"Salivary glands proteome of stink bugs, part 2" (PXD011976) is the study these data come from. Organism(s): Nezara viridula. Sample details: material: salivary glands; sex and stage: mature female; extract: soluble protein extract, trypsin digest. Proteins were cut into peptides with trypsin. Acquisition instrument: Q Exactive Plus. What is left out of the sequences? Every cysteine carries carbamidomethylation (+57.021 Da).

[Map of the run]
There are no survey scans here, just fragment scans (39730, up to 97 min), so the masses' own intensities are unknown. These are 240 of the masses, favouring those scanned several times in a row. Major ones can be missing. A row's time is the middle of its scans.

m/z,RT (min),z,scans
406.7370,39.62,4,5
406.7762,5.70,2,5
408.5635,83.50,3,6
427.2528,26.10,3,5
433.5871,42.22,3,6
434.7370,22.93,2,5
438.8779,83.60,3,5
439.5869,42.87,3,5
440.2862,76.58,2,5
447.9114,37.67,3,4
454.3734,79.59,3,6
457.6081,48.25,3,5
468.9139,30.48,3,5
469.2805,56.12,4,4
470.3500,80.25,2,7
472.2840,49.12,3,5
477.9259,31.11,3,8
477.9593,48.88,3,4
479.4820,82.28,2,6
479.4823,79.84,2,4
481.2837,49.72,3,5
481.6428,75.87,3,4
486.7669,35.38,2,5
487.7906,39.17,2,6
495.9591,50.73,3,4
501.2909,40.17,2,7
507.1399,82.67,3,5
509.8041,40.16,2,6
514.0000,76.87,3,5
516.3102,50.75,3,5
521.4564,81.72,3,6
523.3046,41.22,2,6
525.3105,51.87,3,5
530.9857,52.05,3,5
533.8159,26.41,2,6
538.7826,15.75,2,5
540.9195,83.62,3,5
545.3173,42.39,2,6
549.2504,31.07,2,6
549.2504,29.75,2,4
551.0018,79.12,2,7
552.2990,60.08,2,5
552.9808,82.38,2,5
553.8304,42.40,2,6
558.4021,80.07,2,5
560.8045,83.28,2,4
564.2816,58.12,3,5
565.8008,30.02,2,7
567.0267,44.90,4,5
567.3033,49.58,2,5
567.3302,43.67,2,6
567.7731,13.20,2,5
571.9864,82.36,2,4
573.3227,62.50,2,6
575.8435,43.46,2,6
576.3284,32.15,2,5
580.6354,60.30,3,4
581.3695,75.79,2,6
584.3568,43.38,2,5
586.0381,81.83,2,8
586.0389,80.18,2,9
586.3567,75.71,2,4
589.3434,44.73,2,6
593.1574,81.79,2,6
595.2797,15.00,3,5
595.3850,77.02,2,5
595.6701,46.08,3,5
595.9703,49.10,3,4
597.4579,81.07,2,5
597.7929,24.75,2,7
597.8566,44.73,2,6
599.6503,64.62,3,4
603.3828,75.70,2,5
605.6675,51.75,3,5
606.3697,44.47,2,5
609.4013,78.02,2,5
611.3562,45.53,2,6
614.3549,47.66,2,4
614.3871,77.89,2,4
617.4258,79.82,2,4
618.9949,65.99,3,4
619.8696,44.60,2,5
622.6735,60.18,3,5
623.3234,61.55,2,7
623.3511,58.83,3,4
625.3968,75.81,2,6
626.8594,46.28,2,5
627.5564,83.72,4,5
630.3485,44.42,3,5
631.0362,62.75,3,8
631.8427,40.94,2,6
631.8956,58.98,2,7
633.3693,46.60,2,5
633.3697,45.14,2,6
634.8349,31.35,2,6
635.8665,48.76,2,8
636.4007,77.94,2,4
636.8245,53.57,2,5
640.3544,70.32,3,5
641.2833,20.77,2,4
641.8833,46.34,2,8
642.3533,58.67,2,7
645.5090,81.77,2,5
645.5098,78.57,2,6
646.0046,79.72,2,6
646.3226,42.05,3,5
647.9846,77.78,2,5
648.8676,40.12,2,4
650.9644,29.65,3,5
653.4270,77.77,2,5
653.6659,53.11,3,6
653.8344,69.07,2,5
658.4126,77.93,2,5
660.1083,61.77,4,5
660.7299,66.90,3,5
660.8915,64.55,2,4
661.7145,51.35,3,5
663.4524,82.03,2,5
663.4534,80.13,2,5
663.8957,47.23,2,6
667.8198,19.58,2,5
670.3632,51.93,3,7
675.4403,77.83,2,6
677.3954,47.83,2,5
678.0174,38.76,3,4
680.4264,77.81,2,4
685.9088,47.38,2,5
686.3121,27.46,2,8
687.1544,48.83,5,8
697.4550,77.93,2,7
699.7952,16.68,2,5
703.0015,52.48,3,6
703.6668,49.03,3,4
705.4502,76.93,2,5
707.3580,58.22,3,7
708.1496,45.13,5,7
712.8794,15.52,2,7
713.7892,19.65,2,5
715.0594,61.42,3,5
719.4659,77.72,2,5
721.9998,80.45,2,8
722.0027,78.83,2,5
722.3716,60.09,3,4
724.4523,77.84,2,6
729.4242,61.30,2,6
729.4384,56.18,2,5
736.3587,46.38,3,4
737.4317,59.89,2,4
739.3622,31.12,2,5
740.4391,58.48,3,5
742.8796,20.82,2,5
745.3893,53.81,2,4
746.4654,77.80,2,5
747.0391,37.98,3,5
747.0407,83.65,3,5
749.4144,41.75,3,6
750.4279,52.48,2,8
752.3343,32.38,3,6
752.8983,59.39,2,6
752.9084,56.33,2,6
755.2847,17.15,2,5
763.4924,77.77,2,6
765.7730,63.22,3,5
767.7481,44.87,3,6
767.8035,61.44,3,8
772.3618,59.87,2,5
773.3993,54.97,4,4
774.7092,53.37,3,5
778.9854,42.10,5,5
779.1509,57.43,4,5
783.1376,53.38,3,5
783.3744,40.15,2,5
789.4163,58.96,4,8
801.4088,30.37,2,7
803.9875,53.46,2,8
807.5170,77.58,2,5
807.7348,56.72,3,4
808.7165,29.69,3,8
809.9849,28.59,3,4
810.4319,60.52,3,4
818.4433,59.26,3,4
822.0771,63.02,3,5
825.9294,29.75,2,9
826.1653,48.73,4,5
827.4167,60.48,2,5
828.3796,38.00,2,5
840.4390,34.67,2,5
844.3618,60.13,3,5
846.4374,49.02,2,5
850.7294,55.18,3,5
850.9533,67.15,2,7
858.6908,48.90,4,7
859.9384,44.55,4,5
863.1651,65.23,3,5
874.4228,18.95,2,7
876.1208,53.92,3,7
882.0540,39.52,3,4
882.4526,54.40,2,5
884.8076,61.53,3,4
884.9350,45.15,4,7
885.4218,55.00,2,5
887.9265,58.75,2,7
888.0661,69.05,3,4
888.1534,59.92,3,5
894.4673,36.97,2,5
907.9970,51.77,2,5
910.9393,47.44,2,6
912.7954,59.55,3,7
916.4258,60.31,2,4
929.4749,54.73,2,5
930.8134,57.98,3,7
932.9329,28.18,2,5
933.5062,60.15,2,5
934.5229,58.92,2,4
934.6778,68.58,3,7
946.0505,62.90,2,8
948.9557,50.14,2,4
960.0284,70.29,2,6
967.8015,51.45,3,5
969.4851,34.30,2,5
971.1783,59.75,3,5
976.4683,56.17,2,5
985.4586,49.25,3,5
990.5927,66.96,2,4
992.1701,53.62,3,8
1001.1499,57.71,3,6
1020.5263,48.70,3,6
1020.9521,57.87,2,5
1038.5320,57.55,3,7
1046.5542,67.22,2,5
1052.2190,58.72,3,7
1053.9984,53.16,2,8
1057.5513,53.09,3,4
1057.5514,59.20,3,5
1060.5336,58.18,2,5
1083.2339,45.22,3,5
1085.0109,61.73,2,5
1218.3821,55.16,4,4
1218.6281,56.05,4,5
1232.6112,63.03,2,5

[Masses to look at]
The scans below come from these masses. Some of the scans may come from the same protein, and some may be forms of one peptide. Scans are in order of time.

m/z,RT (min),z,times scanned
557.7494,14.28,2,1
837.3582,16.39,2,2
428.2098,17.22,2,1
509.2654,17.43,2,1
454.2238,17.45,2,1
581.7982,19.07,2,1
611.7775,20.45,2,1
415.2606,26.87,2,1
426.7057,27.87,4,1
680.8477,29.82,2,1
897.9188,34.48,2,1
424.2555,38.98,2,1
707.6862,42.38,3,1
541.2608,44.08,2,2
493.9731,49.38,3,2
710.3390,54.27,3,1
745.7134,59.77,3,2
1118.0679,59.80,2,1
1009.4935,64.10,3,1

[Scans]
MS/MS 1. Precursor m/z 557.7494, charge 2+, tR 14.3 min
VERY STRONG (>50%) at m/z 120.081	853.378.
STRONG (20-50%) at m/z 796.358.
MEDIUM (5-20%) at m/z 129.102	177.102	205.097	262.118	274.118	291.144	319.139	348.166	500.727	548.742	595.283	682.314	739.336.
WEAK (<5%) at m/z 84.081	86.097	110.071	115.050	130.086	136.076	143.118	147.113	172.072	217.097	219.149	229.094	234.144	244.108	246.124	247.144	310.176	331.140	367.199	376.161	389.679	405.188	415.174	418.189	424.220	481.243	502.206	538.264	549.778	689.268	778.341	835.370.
What it could be:
#1 GGFGGGSGGGGGYK 99%
Protein: RNA helicase (NEZAVI_LOCUS9647, A0A9P0HEY1)
Fragment ions: 120.081: immonium F, 853.378: y11, 796.358: y10, 595.283: y7, 739.336: y9, 682.314: y8, 548.742: precursor-H2O^2, 177.102: int(GF-CO), 205.097: int(GF), 262.118: b3, 348.166: a5, 319.139: b4, 129.102: y1-H2O, 500.727: y12^2, 291.144: a4, 147.113: y1, 538.264: y6, 418.189: y11-H2O^2, 84.081: immonium K-NH3, 481.243: y5, 835.370: y11-H2O, 244.108: b3-H2O, 424.220: y4, 229.094: int(GGGG), 367.199: y3, 502.206: b7-H2O, 376.161: b5, 130.086: y1-NH3, 172.072: int(GGG), 389.679: y10-H2O^2, 310.176: y2, 115.050: b2, 136.076: immonium Y, 778.341: y10-H2O, 415.174: b6-H2O

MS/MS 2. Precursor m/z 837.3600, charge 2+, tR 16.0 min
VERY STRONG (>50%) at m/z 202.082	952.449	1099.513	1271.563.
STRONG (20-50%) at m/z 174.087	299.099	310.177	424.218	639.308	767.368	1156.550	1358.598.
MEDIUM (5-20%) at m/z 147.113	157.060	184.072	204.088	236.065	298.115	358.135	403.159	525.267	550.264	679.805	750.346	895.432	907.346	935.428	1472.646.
What it could be:
#1 NSNSN(deam)GFGQQNTNYK 99%
Protein: RNA helicase (NEZAVI_LOCUS9647, A0A9P0HEY1)
Fragment ions: 202.082: b2, 952.449: y8, 1271.563: y11, 1099.513: y9, 1358.598: y12, 1156.550: y10, 639.308: y5, 767.368: y6, 310.177: y2, 299.099: b3-NH3, 424.218: y3, 174.087: a2, 147.113: y1, 895.432: y7, 403.159: b4, 750.346: y6-NH3, 525.267: y4, 1472.646: y13, 935.428: y8-NH3, 298.115: b3-H2O, 679.805: y12^2, 550.264: y9^2, 907.346: b9, 184.072: b2-H2O

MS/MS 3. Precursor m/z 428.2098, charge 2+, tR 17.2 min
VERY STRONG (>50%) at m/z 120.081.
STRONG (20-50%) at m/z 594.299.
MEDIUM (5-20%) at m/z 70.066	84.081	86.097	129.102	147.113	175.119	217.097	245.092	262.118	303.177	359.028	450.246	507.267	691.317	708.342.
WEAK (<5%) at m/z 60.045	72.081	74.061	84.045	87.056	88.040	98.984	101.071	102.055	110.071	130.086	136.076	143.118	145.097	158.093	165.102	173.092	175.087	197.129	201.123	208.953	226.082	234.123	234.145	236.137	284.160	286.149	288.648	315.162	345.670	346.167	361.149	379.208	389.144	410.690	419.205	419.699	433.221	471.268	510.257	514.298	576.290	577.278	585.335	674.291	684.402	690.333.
What it could be:
#1 FNSGFQR 99%
Protein: RNA helicase (NEZAVI_LOCUS9647, A0A9P0HEY1)
Fragment ions: 120.081: immonium F, 594.299: y5, 262.118: b2, 507.267: y4, 245.092: b2-NH3, 708.342: y6, 175.119: y1, 691.317: y6-NH3, 450.246: y3, 303.177: y2, 234.123: a2, 87.056: immonium N, 286.149: y2-NH3, 84.045: immonium Q-NH3, 60.045: immonium S, 345.670: y6-H2O^2, 576.290: y5-H2O, 101.071: immonium Q, 419.699: precursor-NH3^2, 690.333: y6-H2O, 577.278: y5-NH3, 433.221: y3-NH3, 419.205: precursor-H2O^2, 288.648: y5-H2O^2, 389.144: b4-NH3, 158.093: y1-NH3

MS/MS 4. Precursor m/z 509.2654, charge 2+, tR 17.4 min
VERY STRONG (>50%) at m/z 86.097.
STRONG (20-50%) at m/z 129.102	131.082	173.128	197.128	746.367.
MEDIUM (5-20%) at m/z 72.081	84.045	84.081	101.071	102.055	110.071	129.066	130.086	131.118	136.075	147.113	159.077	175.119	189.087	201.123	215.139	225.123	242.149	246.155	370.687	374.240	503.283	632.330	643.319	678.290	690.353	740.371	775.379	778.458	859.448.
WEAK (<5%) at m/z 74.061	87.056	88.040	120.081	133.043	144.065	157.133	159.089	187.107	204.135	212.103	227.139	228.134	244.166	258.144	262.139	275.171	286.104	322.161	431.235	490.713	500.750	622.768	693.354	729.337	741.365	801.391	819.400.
What it could be:
#1 SALNEEGGLK 99%
Protein: AAA+ ATPase domain-containing protein (NEZAVI_LOCUS11036, A0A9P0HI11)
Fragment ions: 86.097: immonium L/I, 131.082: a2, 129.102: y1-H2O, 746.367: y7, 84.081: immonium K-NH3, 159.077: b2, 147.113: y1, 84.045: immonium E-H2O, 102.055: immonium E, 859.448: y8, 632.330: y6, 130.086: y1-NH3, 374.240: y4, 503.283: y5, 500.750: precursor-NH3^2, 244.166: a3, 729.337: y7-NH3, 228.134: int(GGL), 87.056: immonium N

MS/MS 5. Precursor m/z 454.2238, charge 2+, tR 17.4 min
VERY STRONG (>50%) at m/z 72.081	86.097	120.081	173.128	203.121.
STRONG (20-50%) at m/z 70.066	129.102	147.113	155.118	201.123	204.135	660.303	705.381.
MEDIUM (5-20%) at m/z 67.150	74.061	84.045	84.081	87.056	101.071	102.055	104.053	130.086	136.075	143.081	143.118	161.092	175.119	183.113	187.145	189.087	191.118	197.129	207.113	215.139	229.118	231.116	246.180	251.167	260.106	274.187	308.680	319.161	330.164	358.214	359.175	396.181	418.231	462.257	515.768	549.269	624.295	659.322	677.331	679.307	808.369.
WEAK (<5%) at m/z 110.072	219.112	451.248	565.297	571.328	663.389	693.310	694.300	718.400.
What it could be:
#1 VMQMVDGK 99%
Protein: MPN domain-containing protein (NEZAVI_LOCUS8239, A0A9P0MIC6)
Fragment ions: 72.081: immonium V, 203.121: a2, 129.102: y1-H2O, 660.303: y6-NH3, 204.135: y2, 147.113: y1, 677.331: y6, 104.053: immonium M, 101.071: immonium Q, 549.269: y5, 231.116: b2, 319.161: y3, 84.081: immonium K-NH3, 84.045: immonium Q-NH3, 418.231: y4, 808.369: y7, 130.086: y1-NH3, 659.322: y6-H2O, 359.175: b3, 330.164: y6-H2O^2

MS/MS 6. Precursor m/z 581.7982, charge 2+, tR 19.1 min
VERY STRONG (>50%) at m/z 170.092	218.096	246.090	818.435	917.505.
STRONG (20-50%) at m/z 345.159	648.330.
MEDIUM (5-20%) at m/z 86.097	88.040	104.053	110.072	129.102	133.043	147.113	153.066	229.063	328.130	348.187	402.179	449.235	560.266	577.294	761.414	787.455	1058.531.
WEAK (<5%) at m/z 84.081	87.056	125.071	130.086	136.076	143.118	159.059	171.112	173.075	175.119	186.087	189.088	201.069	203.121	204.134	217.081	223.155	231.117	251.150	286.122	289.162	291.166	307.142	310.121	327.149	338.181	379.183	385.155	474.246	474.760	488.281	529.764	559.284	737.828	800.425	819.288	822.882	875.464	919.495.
What it could be:
#1 NMVGIAQTGSGK 99%
Protein: RNA helicase (NEZAVI_LOCUS9647, A0A9P0HEY1)
Fragment ions: 818.435: y9, 218.096: a2, 246.090: b2, 917.505: y10, 648.330: y7, 345.159: b3, 86.097: immonium L/I, 449.235: y5, 348.187: y4, 761.414: y8, 402.179: b4, 577.294: y6, 129.102: y1-H2O, 560.266: y6-NH3, 328.130: b3-NH3, 229.063: b2-NH3, 104.053: immonium M, 147.113: y1, 559.284: y6-H2O, 203.121: int(MV-CO), 800.425: y9-H2O, 291.166: y3, 84.081: immonium K-NH3, 204.134: y2, 143.118: int(GI-CO), 327.149: b3-H2O, 385.155: b4-NH3, 87.056: a1, 171.112: int(GI), 231.117: int(MV), 130.086: y1-NH3

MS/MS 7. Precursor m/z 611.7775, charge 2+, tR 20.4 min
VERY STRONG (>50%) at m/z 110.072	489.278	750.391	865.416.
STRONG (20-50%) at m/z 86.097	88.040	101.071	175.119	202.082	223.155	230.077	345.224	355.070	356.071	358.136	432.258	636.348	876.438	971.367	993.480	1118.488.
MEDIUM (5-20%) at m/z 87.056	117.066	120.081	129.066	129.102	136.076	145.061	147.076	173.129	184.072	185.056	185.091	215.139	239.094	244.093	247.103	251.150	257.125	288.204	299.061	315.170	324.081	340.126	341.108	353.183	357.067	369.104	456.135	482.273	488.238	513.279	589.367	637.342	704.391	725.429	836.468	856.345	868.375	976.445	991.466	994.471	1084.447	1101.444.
What it could be:
#1 NDQDNFGSGLR 99%
Protein: RNA helicase (NEZAVI_LOCUS9647, A0A9P0HEY1)
Fragment ions: 489.278: y5, 865.416: y8, 750.391: y7, 175.119: y1, 636.348: y6, 88.040: immonium D, 101.071: immonium Q, 993.480: y9, 230.077: b2, 432.258: y4, 345.224: y3, 202.082: a2, 358.136: b3, 86.097: immonium L/I, 244.093: int(DQ), 341.108: b3-NH3, 87.056: a1, 145.061: int(GS), 976.445: y9-NH3, 488.238: y9-H2O^2, 288.204: y2, 456.135: b4-NH3, 340.126: b3-H2O, 120.081: immonium F, 117.066: int(GS-CO)

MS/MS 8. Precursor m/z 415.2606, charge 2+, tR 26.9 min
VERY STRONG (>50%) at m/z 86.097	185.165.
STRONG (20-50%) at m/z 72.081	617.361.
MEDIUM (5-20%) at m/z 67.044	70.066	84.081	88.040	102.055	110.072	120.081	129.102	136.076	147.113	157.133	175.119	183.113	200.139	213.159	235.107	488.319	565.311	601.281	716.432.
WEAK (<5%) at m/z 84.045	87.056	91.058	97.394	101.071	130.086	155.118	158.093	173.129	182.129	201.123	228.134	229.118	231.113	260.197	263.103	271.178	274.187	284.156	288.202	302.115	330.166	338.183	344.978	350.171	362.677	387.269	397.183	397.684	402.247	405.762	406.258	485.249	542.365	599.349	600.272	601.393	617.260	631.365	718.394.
What it could be:
#1 LVESLIR 80%
#2 something unlisted 20%
Protein: AAA+ ATPase domain-containing protein (NEZAVI_LOCUS11036, A0A9P0HI11), if the peptide is right
Fragment ions: 86.097: immonium L/I, 185.165: a2, 617.361: y5, 72.081: immonium V, 213.159: b2, 175.119: y1, 488.319: y4, 716.432: y6, 183.113: int(SL-H2O), 102.055: immonium E, 406.258: precursor-H2O^2, 84.045: immonium E-H2O, 271.178: y2-NH3, 599.349: y5-H2O, 288.202: y2, 201.123: int(SL), 173.129: int(SL-CO), 229.118: int(VE), 158.093: y1-NH3, 330.166: int(ESL)

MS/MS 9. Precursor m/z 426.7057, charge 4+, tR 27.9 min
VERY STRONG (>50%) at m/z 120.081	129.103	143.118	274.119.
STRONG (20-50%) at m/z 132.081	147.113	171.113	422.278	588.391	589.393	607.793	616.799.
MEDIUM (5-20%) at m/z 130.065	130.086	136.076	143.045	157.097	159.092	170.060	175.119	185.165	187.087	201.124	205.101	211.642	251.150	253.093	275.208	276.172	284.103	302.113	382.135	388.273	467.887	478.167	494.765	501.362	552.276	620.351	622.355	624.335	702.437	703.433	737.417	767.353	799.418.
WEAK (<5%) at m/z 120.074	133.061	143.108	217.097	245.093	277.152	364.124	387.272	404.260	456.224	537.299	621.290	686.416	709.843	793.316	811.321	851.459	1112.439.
What it could be:
#1 AVDWEDHNLSDFKK 99%
Protein: RNA helicase (NEZAVI_LOCUS9647, A0A9P0HEY1)
Fragment ions: 143.118: a2, 120.081: immonium F, 274.119: int(DW-CO), 129.103: y1-H2O, 171.113: b2, 607.793: y10-H2O^2, 616.799: y10^2, 422.278: y3, 147.113: y1, 130.086: y1-NH3, 159.092: immonium W, 302.113: int(DW), 624.335: y5, 211.642: y3^2, 201.124: int(LS), 552.276: y9^2, 494.765: y8^2, 737.417: y6, 276.172: int(FK), 275.208: y2, 382.135: int(EDH), 253.093: int(DH), 767.353: y12^2, 851.459: y7, 537.299: y4, 364.124: int(EDH-H2O), 709.843: y11^2

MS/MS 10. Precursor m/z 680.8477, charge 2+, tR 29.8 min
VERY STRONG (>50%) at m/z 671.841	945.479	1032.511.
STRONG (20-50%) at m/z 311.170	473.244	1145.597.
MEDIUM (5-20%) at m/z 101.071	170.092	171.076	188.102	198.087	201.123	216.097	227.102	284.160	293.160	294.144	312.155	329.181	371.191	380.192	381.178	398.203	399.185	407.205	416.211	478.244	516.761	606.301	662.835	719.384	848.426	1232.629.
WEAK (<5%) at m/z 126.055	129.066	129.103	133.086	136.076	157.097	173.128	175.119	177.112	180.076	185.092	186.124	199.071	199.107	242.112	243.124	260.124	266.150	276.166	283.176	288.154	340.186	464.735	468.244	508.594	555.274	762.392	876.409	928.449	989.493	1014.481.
What it could be:
#1 QSISPELQAMTR 99%
Protein: RNA helicase (NEZAVI_LOCUS9647, A0A9P0HEY1)
Fragment ions: 945.479: y8, 671.841: precursor-H2O^2, 1032.511: y9, 473.244: y8^2, 1145.597: y10, 311.170: b3-H2O, 719.384: y6, 198.087: b2-H2O, 216.097: b2, 606.301: y5, 329.181: b3, 399.185: b4-NH3, 478.244: y4, 398.203: b4-H2O, 848.426: y7, 101.071: a1, 516.761: y9^2, 227.102: int(PE), 188.102: a2, 1232.629: y11, 407.205: y3, 201.123: int(SI), 416.211: b4, 312.155: b3-NH3, 371.191: int(ELQ), 175.119: y1, 276.166: y2, 173.128: int(SI-CO), 199.107: int(PE-CO), 199.071: b2-NH3, 185.092: int(SP), 464.735: y8-NH3^2, 468.244: int(PELQ), 157.097: int(SP-CO), 340.186: int(PEL), 928.449: y8-NH3, 288.154: int(SIS)

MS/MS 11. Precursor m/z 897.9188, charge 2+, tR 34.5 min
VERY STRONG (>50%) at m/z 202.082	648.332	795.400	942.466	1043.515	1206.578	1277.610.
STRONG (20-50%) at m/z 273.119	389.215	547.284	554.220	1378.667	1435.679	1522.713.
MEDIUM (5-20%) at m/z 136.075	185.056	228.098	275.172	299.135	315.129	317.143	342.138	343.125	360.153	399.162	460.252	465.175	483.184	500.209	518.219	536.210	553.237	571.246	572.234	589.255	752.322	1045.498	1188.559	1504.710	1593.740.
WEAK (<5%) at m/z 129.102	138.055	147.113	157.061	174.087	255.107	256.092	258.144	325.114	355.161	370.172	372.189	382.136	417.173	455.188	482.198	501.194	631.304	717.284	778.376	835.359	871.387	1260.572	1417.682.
What it could be:
#1 SNASGTAYTFFTSANQK 99%
Protein: RNA helicase (NEZAVI_LOCUS9647, A0A9P0HEY1)
Fragment ions: 1043.515: y9, 1206.578: y10, 202.082: b2, 795.400: y7, 942.466: y8, 1277.610: y11, 648.332: y6, 273.119: b3, 547.284: y5, 1435.679: y13, 1522.713: y14, 389.215: y3, 1378.667: y12, 460.252: y4, 571.246: b7-H2O, 572.234: b7-NH3, 136.075: immonium Y, 500.209: b6-H2O, 343.125: b4-NH3, 589.255: b7, 752.322: b8, 360.153: b4, 1593.740: y15, 342.138: b4-H2O, 1504.710: y14-H2O, 518.219: b6, 317.143: int(ASGT), 399.162: b5-H2O, 1188.559: y10-H2O, 275.172: y2, 185.056: b2-NH3, 256.092: b3-NH3, 129.102: y1-H2O, 1417.682: y13-H2O, 258.144: y2-NH3, 778.376: y7-NH3, 372.189: y3-NH3, 147.113: y1, 835.359: b9-H2O, 501.194: b6-NH3, 174.087: a2, 631.304: y6-NH3, 255.107: b3-H2O, 417.173: b5

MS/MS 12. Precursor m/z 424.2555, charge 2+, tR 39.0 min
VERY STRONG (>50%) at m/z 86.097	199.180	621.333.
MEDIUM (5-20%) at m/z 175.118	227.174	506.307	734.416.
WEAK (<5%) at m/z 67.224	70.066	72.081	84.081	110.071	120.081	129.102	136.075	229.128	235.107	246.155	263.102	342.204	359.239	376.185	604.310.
What it could be:
#1 LIDFLAR 99%
Protein: RNA helicase (NEZAVI_LOCUS9647, A0A9P0HEY1)
Fragment ions: 86.097: immonium L/I, 199.180: a2, 621.333: y5, 506.307: y4, 227.174: b2, 734.416: y6, 175.118: y1, 359.239: y3, 263.102: int(DF), 120.081: immonium F, 342.204: b3, 376.185: int(IDF), 246.155: y2, 229.128: y2-NH3, 604.310: y5-NH3, 235.107: int(DF-CO)

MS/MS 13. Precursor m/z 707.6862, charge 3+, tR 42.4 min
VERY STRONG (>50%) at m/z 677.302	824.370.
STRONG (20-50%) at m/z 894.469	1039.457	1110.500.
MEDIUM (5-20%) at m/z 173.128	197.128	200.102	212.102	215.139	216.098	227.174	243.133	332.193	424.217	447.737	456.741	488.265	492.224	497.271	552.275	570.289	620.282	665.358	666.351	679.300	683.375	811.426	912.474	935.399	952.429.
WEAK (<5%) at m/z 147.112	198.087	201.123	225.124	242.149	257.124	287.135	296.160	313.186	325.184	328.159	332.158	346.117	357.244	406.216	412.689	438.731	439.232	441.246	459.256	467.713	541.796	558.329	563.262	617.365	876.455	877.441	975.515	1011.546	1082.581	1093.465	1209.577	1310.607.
What it could be:
#1 ELAQQIQTVASQFGGACGQK 99%
Protein: RNA helicase (NEZAVI_LOCUS9647, A0A9P0HEY1)
Fragment ions: 677.302: y7, 824.370: y8, 1110.500: y11, 1039.457: y10, 894.469: b8-H2O, 620.282: y6, 215.139: a2, 216.098: int(SQ), 492.224: y4, 552.275: b5-H2O, 912.474: b8, 683.375: b6, 243.133: b2, 570.289: b5, 332.193: y3, 665.358: b6-H2O, 935.399: y9-NH3, 200.102: int(AQ), 952.429: y9, 811.426: b7, 424.217: b4-H2O, 666.351: b6-NH3, 173.128: int(TV-CO), 257.124: int(QQ), 225.124: b2-H2O, 563.262: y5, 328.159: int(AQQ), 346.117: int(CGQ), 1093.465: y11-NH3, 296.160: b3-H2O, 287.135: int(ASQ), 441.246: int(LAQQ), 1209.577: y12, 147.112: y1, 1011.546: b9, 201.123: int(TV), 313.186: int(LAQ), 1082.581: b10, 242.149: int(QI), 1310.607: y13, 412.689: y8^2, 198.087: int(SQ-H2O)

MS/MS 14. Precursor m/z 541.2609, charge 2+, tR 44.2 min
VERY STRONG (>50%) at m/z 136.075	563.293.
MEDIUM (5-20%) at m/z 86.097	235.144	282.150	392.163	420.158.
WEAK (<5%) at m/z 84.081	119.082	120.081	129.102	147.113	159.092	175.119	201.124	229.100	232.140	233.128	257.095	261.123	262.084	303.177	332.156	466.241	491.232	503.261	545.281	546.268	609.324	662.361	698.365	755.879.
What it could be: no confident match

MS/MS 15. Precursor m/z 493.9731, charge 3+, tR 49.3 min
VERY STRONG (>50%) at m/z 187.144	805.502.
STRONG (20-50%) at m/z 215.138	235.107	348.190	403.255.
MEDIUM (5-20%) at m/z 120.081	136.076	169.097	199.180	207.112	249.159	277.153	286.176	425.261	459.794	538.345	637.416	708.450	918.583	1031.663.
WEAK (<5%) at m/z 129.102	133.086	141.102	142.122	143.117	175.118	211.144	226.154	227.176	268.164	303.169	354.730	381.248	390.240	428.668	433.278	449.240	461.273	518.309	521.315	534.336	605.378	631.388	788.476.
What it could be:
#1 TLAYILPAVIHIR 99%
Protein: RNA helicase (NEZAVI_LOCUS9647, A0A9P0HEY1)
Fragment ions: 187.144: a2, 805.502: y7, 403.255: y7^2, 235.107: int(AY), 215.138: b2, 348.190: int(LAY), 207.112: int(AY-CO), 136.076: immonium Y, 918.583: y8, 538.345: y4, 277.153: int(YI), 249.159: int(YI-CO), 708.450: y6, 286.176: b3, 637.416: y5, 425.261: y3, 169.097: int(PA), 459.794: y8^2, 199.180: int(IL-CO), 1031.663: y9, 268.164: b3-H2O, 788.476: y7-NH3, 175.118: y1, 631.388: int(PAVIHI), 141.102: int(PA-CO), 354.730: y6^2, 518.309: int(PAVIH), 381.248: int(LPAV), 449.240: b4, 461.273: int(LAYI), 521.315: y4-NH3, 390.240: int(YIL), 211.144: int(LP), 227.176: int(IL)

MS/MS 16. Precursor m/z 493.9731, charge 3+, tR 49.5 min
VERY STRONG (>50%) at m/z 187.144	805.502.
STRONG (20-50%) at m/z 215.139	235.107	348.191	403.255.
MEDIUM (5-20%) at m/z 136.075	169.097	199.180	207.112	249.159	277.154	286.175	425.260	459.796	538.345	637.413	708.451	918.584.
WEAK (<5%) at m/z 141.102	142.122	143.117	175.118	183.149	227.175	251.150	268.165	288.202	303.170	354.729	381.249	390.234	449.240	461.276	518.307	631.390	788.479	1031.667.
Same precursor as scan 15 and at about the same time. Shared peaks include scan 15's y5, y6, y6^2, y7, y7^2, y8, y8^2 and y9.
What it could be:
#1 TLAYILPAVIHIR 99%
Protein: RNA helicase (NEZAVI_LOCUS9647, A0A9P0HEY1)
Fragment ions: 187.144: a2, 805.502: y7, 403.255: y7^2, 215.139: b2, 235.107: int(AY), 348.191: int(LAY), 207.112: int(AY-CO), 918.584: y8, 136.075: immonium Y, 249.159: int(YI-CO), 708.451: y6, 277.154: int(YI), 538.345: y4, 637.413: y5, 459.796: y8^2, 286.175: b3, 169.097: int(PA), 425.260: y3, 199.180: int(IL-CO), 1031.667: y9, 268.165: b3-H2O, 175.118: y1, 788.479: y7-NH3, 141.102: int(PA-CO), 227.175: int(IL), 631.390: int(PAVIHI), 449.240: b4, 288.202: y2, 518.307: int(PAVIH), 461.276: int(LAYI), 251.150: int(IH), 381.249: int(LPAV), 354.729: y6^2

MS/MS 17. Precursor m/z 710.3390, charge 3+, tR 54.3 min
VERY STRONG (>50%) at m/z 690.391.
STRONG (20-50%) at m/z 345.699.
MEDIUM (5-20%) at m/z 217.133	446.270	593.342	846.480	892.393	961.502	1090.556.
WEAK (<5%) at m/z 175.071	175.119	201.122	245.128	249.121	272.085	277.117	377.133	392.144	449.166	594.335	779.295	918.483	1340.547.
What it could be:
#1 EVSDHDNGRESGRHLQHR 50%
#2 something unlisted 50%
Protein: Uncharacterized protein (NEZAVI_LOCUS12942, A0A9P0HMY3), if the peptide is right
Fragment ions: 690.391: y5, 345.699: y5^2, 846.480: y6, 779.295: b7-H2O, 175.119: y1, 201.122: a2

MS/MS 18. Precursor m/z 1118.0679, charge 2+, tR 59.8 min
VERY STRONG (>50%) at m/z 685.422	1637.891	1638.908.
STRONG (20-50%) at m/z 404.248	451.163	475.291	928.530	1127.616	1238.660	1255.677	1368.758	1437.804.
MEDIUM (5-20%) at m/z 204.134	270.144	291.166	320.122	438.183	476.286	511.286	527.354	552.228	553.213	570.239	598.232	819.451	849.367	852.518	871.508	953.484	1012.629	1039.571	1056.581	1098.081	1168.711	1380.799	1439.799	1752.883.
What it could be:
#1 MGFDFPTAIQAQGWPIALSGK 99%
Protein: RNA helicase (NEZAVI_LOCUS9647, A0A9P0HEY1)
Fragment ions: 685.422: y7, 1638.908: y16 M+1, 1637.891: y16, 1255.677: y12, 1127.616: y11, 928.530: y9, 475.291: y5, 1368.758: y13, 451.163: b4, 1238.660: y12-NH3, 404.248: y4, 819.451: y16^2, 291.166: y3, 570.239: a5, 598.232: b5, 1439.799: y14, 511.286: int(PTAIQ), 871.508: y8, 204.134: y2, 270.144: int(PTA), 320.122: int(GFD), 1056.581: y10, 849.367: b8-H2O

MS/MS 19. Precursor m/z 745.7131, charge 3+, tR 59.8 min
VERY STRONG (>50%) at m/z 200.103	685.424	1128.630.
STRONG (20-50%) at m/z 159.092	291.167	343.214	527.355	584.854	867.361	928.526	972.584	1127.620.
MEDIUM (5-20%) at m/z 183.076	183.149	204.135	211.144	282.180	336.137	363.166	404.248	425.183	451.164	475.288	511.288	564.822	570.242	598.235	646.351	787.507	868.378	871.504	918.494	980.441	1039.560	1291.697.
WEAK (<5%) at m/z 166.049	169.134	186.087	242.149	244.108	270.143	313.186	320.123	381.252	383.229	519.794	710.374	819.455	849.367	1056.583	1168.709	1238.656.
The same neutral mass as scan 18, at another charge and at about the same time. Recurring here: that scan's y4, y5, y7, y8, y9, y10, y11 and y16^2.
What it could be:
#1 MGFDFPTAIQAQGWPIALSGK 99%
Protein: RNA helicase (NEZAVI_LOCUS9647, A0A9P0HEY1)
Fragment ions: 685.424: y7, 200.103: int(QA), 928.526: y9, 159.092: immonium W, 867.361: b8, 343.214: y7^2, 291.167: y3, 1127.620: y11, 475.288: y5, 404.248: y4, 451.164: b4, 183.149: int(PI-CO), 282.180: int(PIA), 598.235: b5, 871.504: y8, 211.144: int(PI), 1039.560: y10-NH3, 511.288: int(PTAIQ), 204.135: y2, 336.137: b3, 570.242: a5, 1056.583: y10, 519.794: y10-H2O^2, 186.087: int(QG), 1238.656: y12-NH3, 849.367: b8-H2O, 383.229: int(PTAI), 819.455: y16^2, 244.108: int(GW), 320.123: int(GFD), 270.143: int(PTA), 242.149: int(IQ), 313.186: int(AIQ)

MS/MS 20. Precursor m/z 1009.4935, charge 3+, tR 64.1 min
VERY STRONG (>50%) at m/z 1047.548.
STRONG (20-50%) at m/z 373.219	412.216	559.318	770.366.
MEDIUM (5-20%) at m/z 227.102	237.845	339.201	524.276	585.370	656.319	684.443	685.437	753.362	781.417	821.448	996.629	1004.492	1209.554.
What it could be:
#1 GVSDPSLNPIQFFEEGNFPEYVANNIK isolated at M+1 60%
#2 something unlisted 40%
Protein: RNA helicase (NEZAVI_LOCUS9647, A0A9P0HEY1), if the peptide is right
Fragment ions: 1047.548: y9, 770.366: b8, 412.216: int(PSLN), 559.318: y5, 821.448: y7, 524.276: y9^2, 227.102: int(PE), 656.319: b7, 339.201: int(PIQ)

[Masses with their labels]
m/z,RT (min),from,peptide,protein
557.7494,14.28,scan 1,GGFGGGSGGGGGYK,RNA helicase (A0A9P0HEY1)
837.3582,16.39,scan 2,NSNSN(deam)GFGQQNTNYK,RNA helicase (A0A9P0HEY1)
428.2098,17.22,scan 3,FNSGFQR,RNA helicase (A0A9P0HEY1)
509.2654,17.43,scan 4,SALNEEGGLK,AAA+ ATPase domain-containing protein (A0A9P0HI11)
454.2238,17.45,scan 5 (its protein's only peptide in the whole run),VMQMVDGK,MPN domain-containing protein (A0A9P0MIC6) (rests on one peptide)
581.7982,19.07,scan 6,NMVGIAQTGSGK,RNA helicase (A0A9P0HEY1)
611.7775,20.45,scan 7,NDQDNFGSGLR,RNA helicase (A0A9P0HEY1)
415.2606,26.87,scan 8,LVESLIR (uncertain),"AAA+ ATPase domain-containing protein (A0A9P0HI11), if the peptide is right"
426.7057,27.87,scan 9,AVDWEDHNLSDFKK,RNA helicase (A0A9P0HEY1)
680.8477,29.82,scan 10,QSISPELQAMTR,RNA helicase (A0A9P0HEY1)
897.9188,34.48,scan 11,SNASGTAYTFFTSANQK,RNA helicase (A0A9P0HEY1)
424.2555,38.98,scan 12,LIDFLAR,RNA helicase (A0A9P0HEY1)
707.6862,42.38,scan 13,ELAQQIQTVASQFGGACGQK,RNA helicase (A0A9P0HEY1)
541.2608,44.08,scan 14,no label,-
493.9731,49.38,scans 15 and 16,TLAYILPAVIHIR,RNA helicase (A0A9P0HEY1)
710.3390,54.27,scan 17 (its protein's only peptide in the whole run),EVSDHDNGRESGRHLQHR (uncertain),"Uncharacterized protein (A0A9P0HMY3), if the peptide is right (rests on one peptide)"
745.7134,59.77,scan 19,MGFDFPTAIQAQGWPIALSGK,RNA helicase (A0A9P0HEY1)
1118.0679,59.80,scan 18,MGFDFPTAIQAQGWPIALSGK,RNA helicase (A0A9P0HEY1)
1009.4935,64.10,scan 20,GVSDPSLNPIQFFEEGNFPEYVANNIK isolated at M+1 (uncertain),"RNA helicase (A0A9P0HEY1), if the peptide is right"

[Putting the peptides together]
- Scans 1, 2, 3, 6, 7, 9, 10, 11, 12, 13, 15, 16, 18 and 19: 12 peptides of RNA helicase (NEZAVI_LOCUS9647, A0A9P0HEY1). These scans cover residues 47-60, 77-101, 159-204, 225-244, 275-281, 459-475, 489-500, 528-534 and 542-556 of its 561 residues. Scan 20 may belong here too.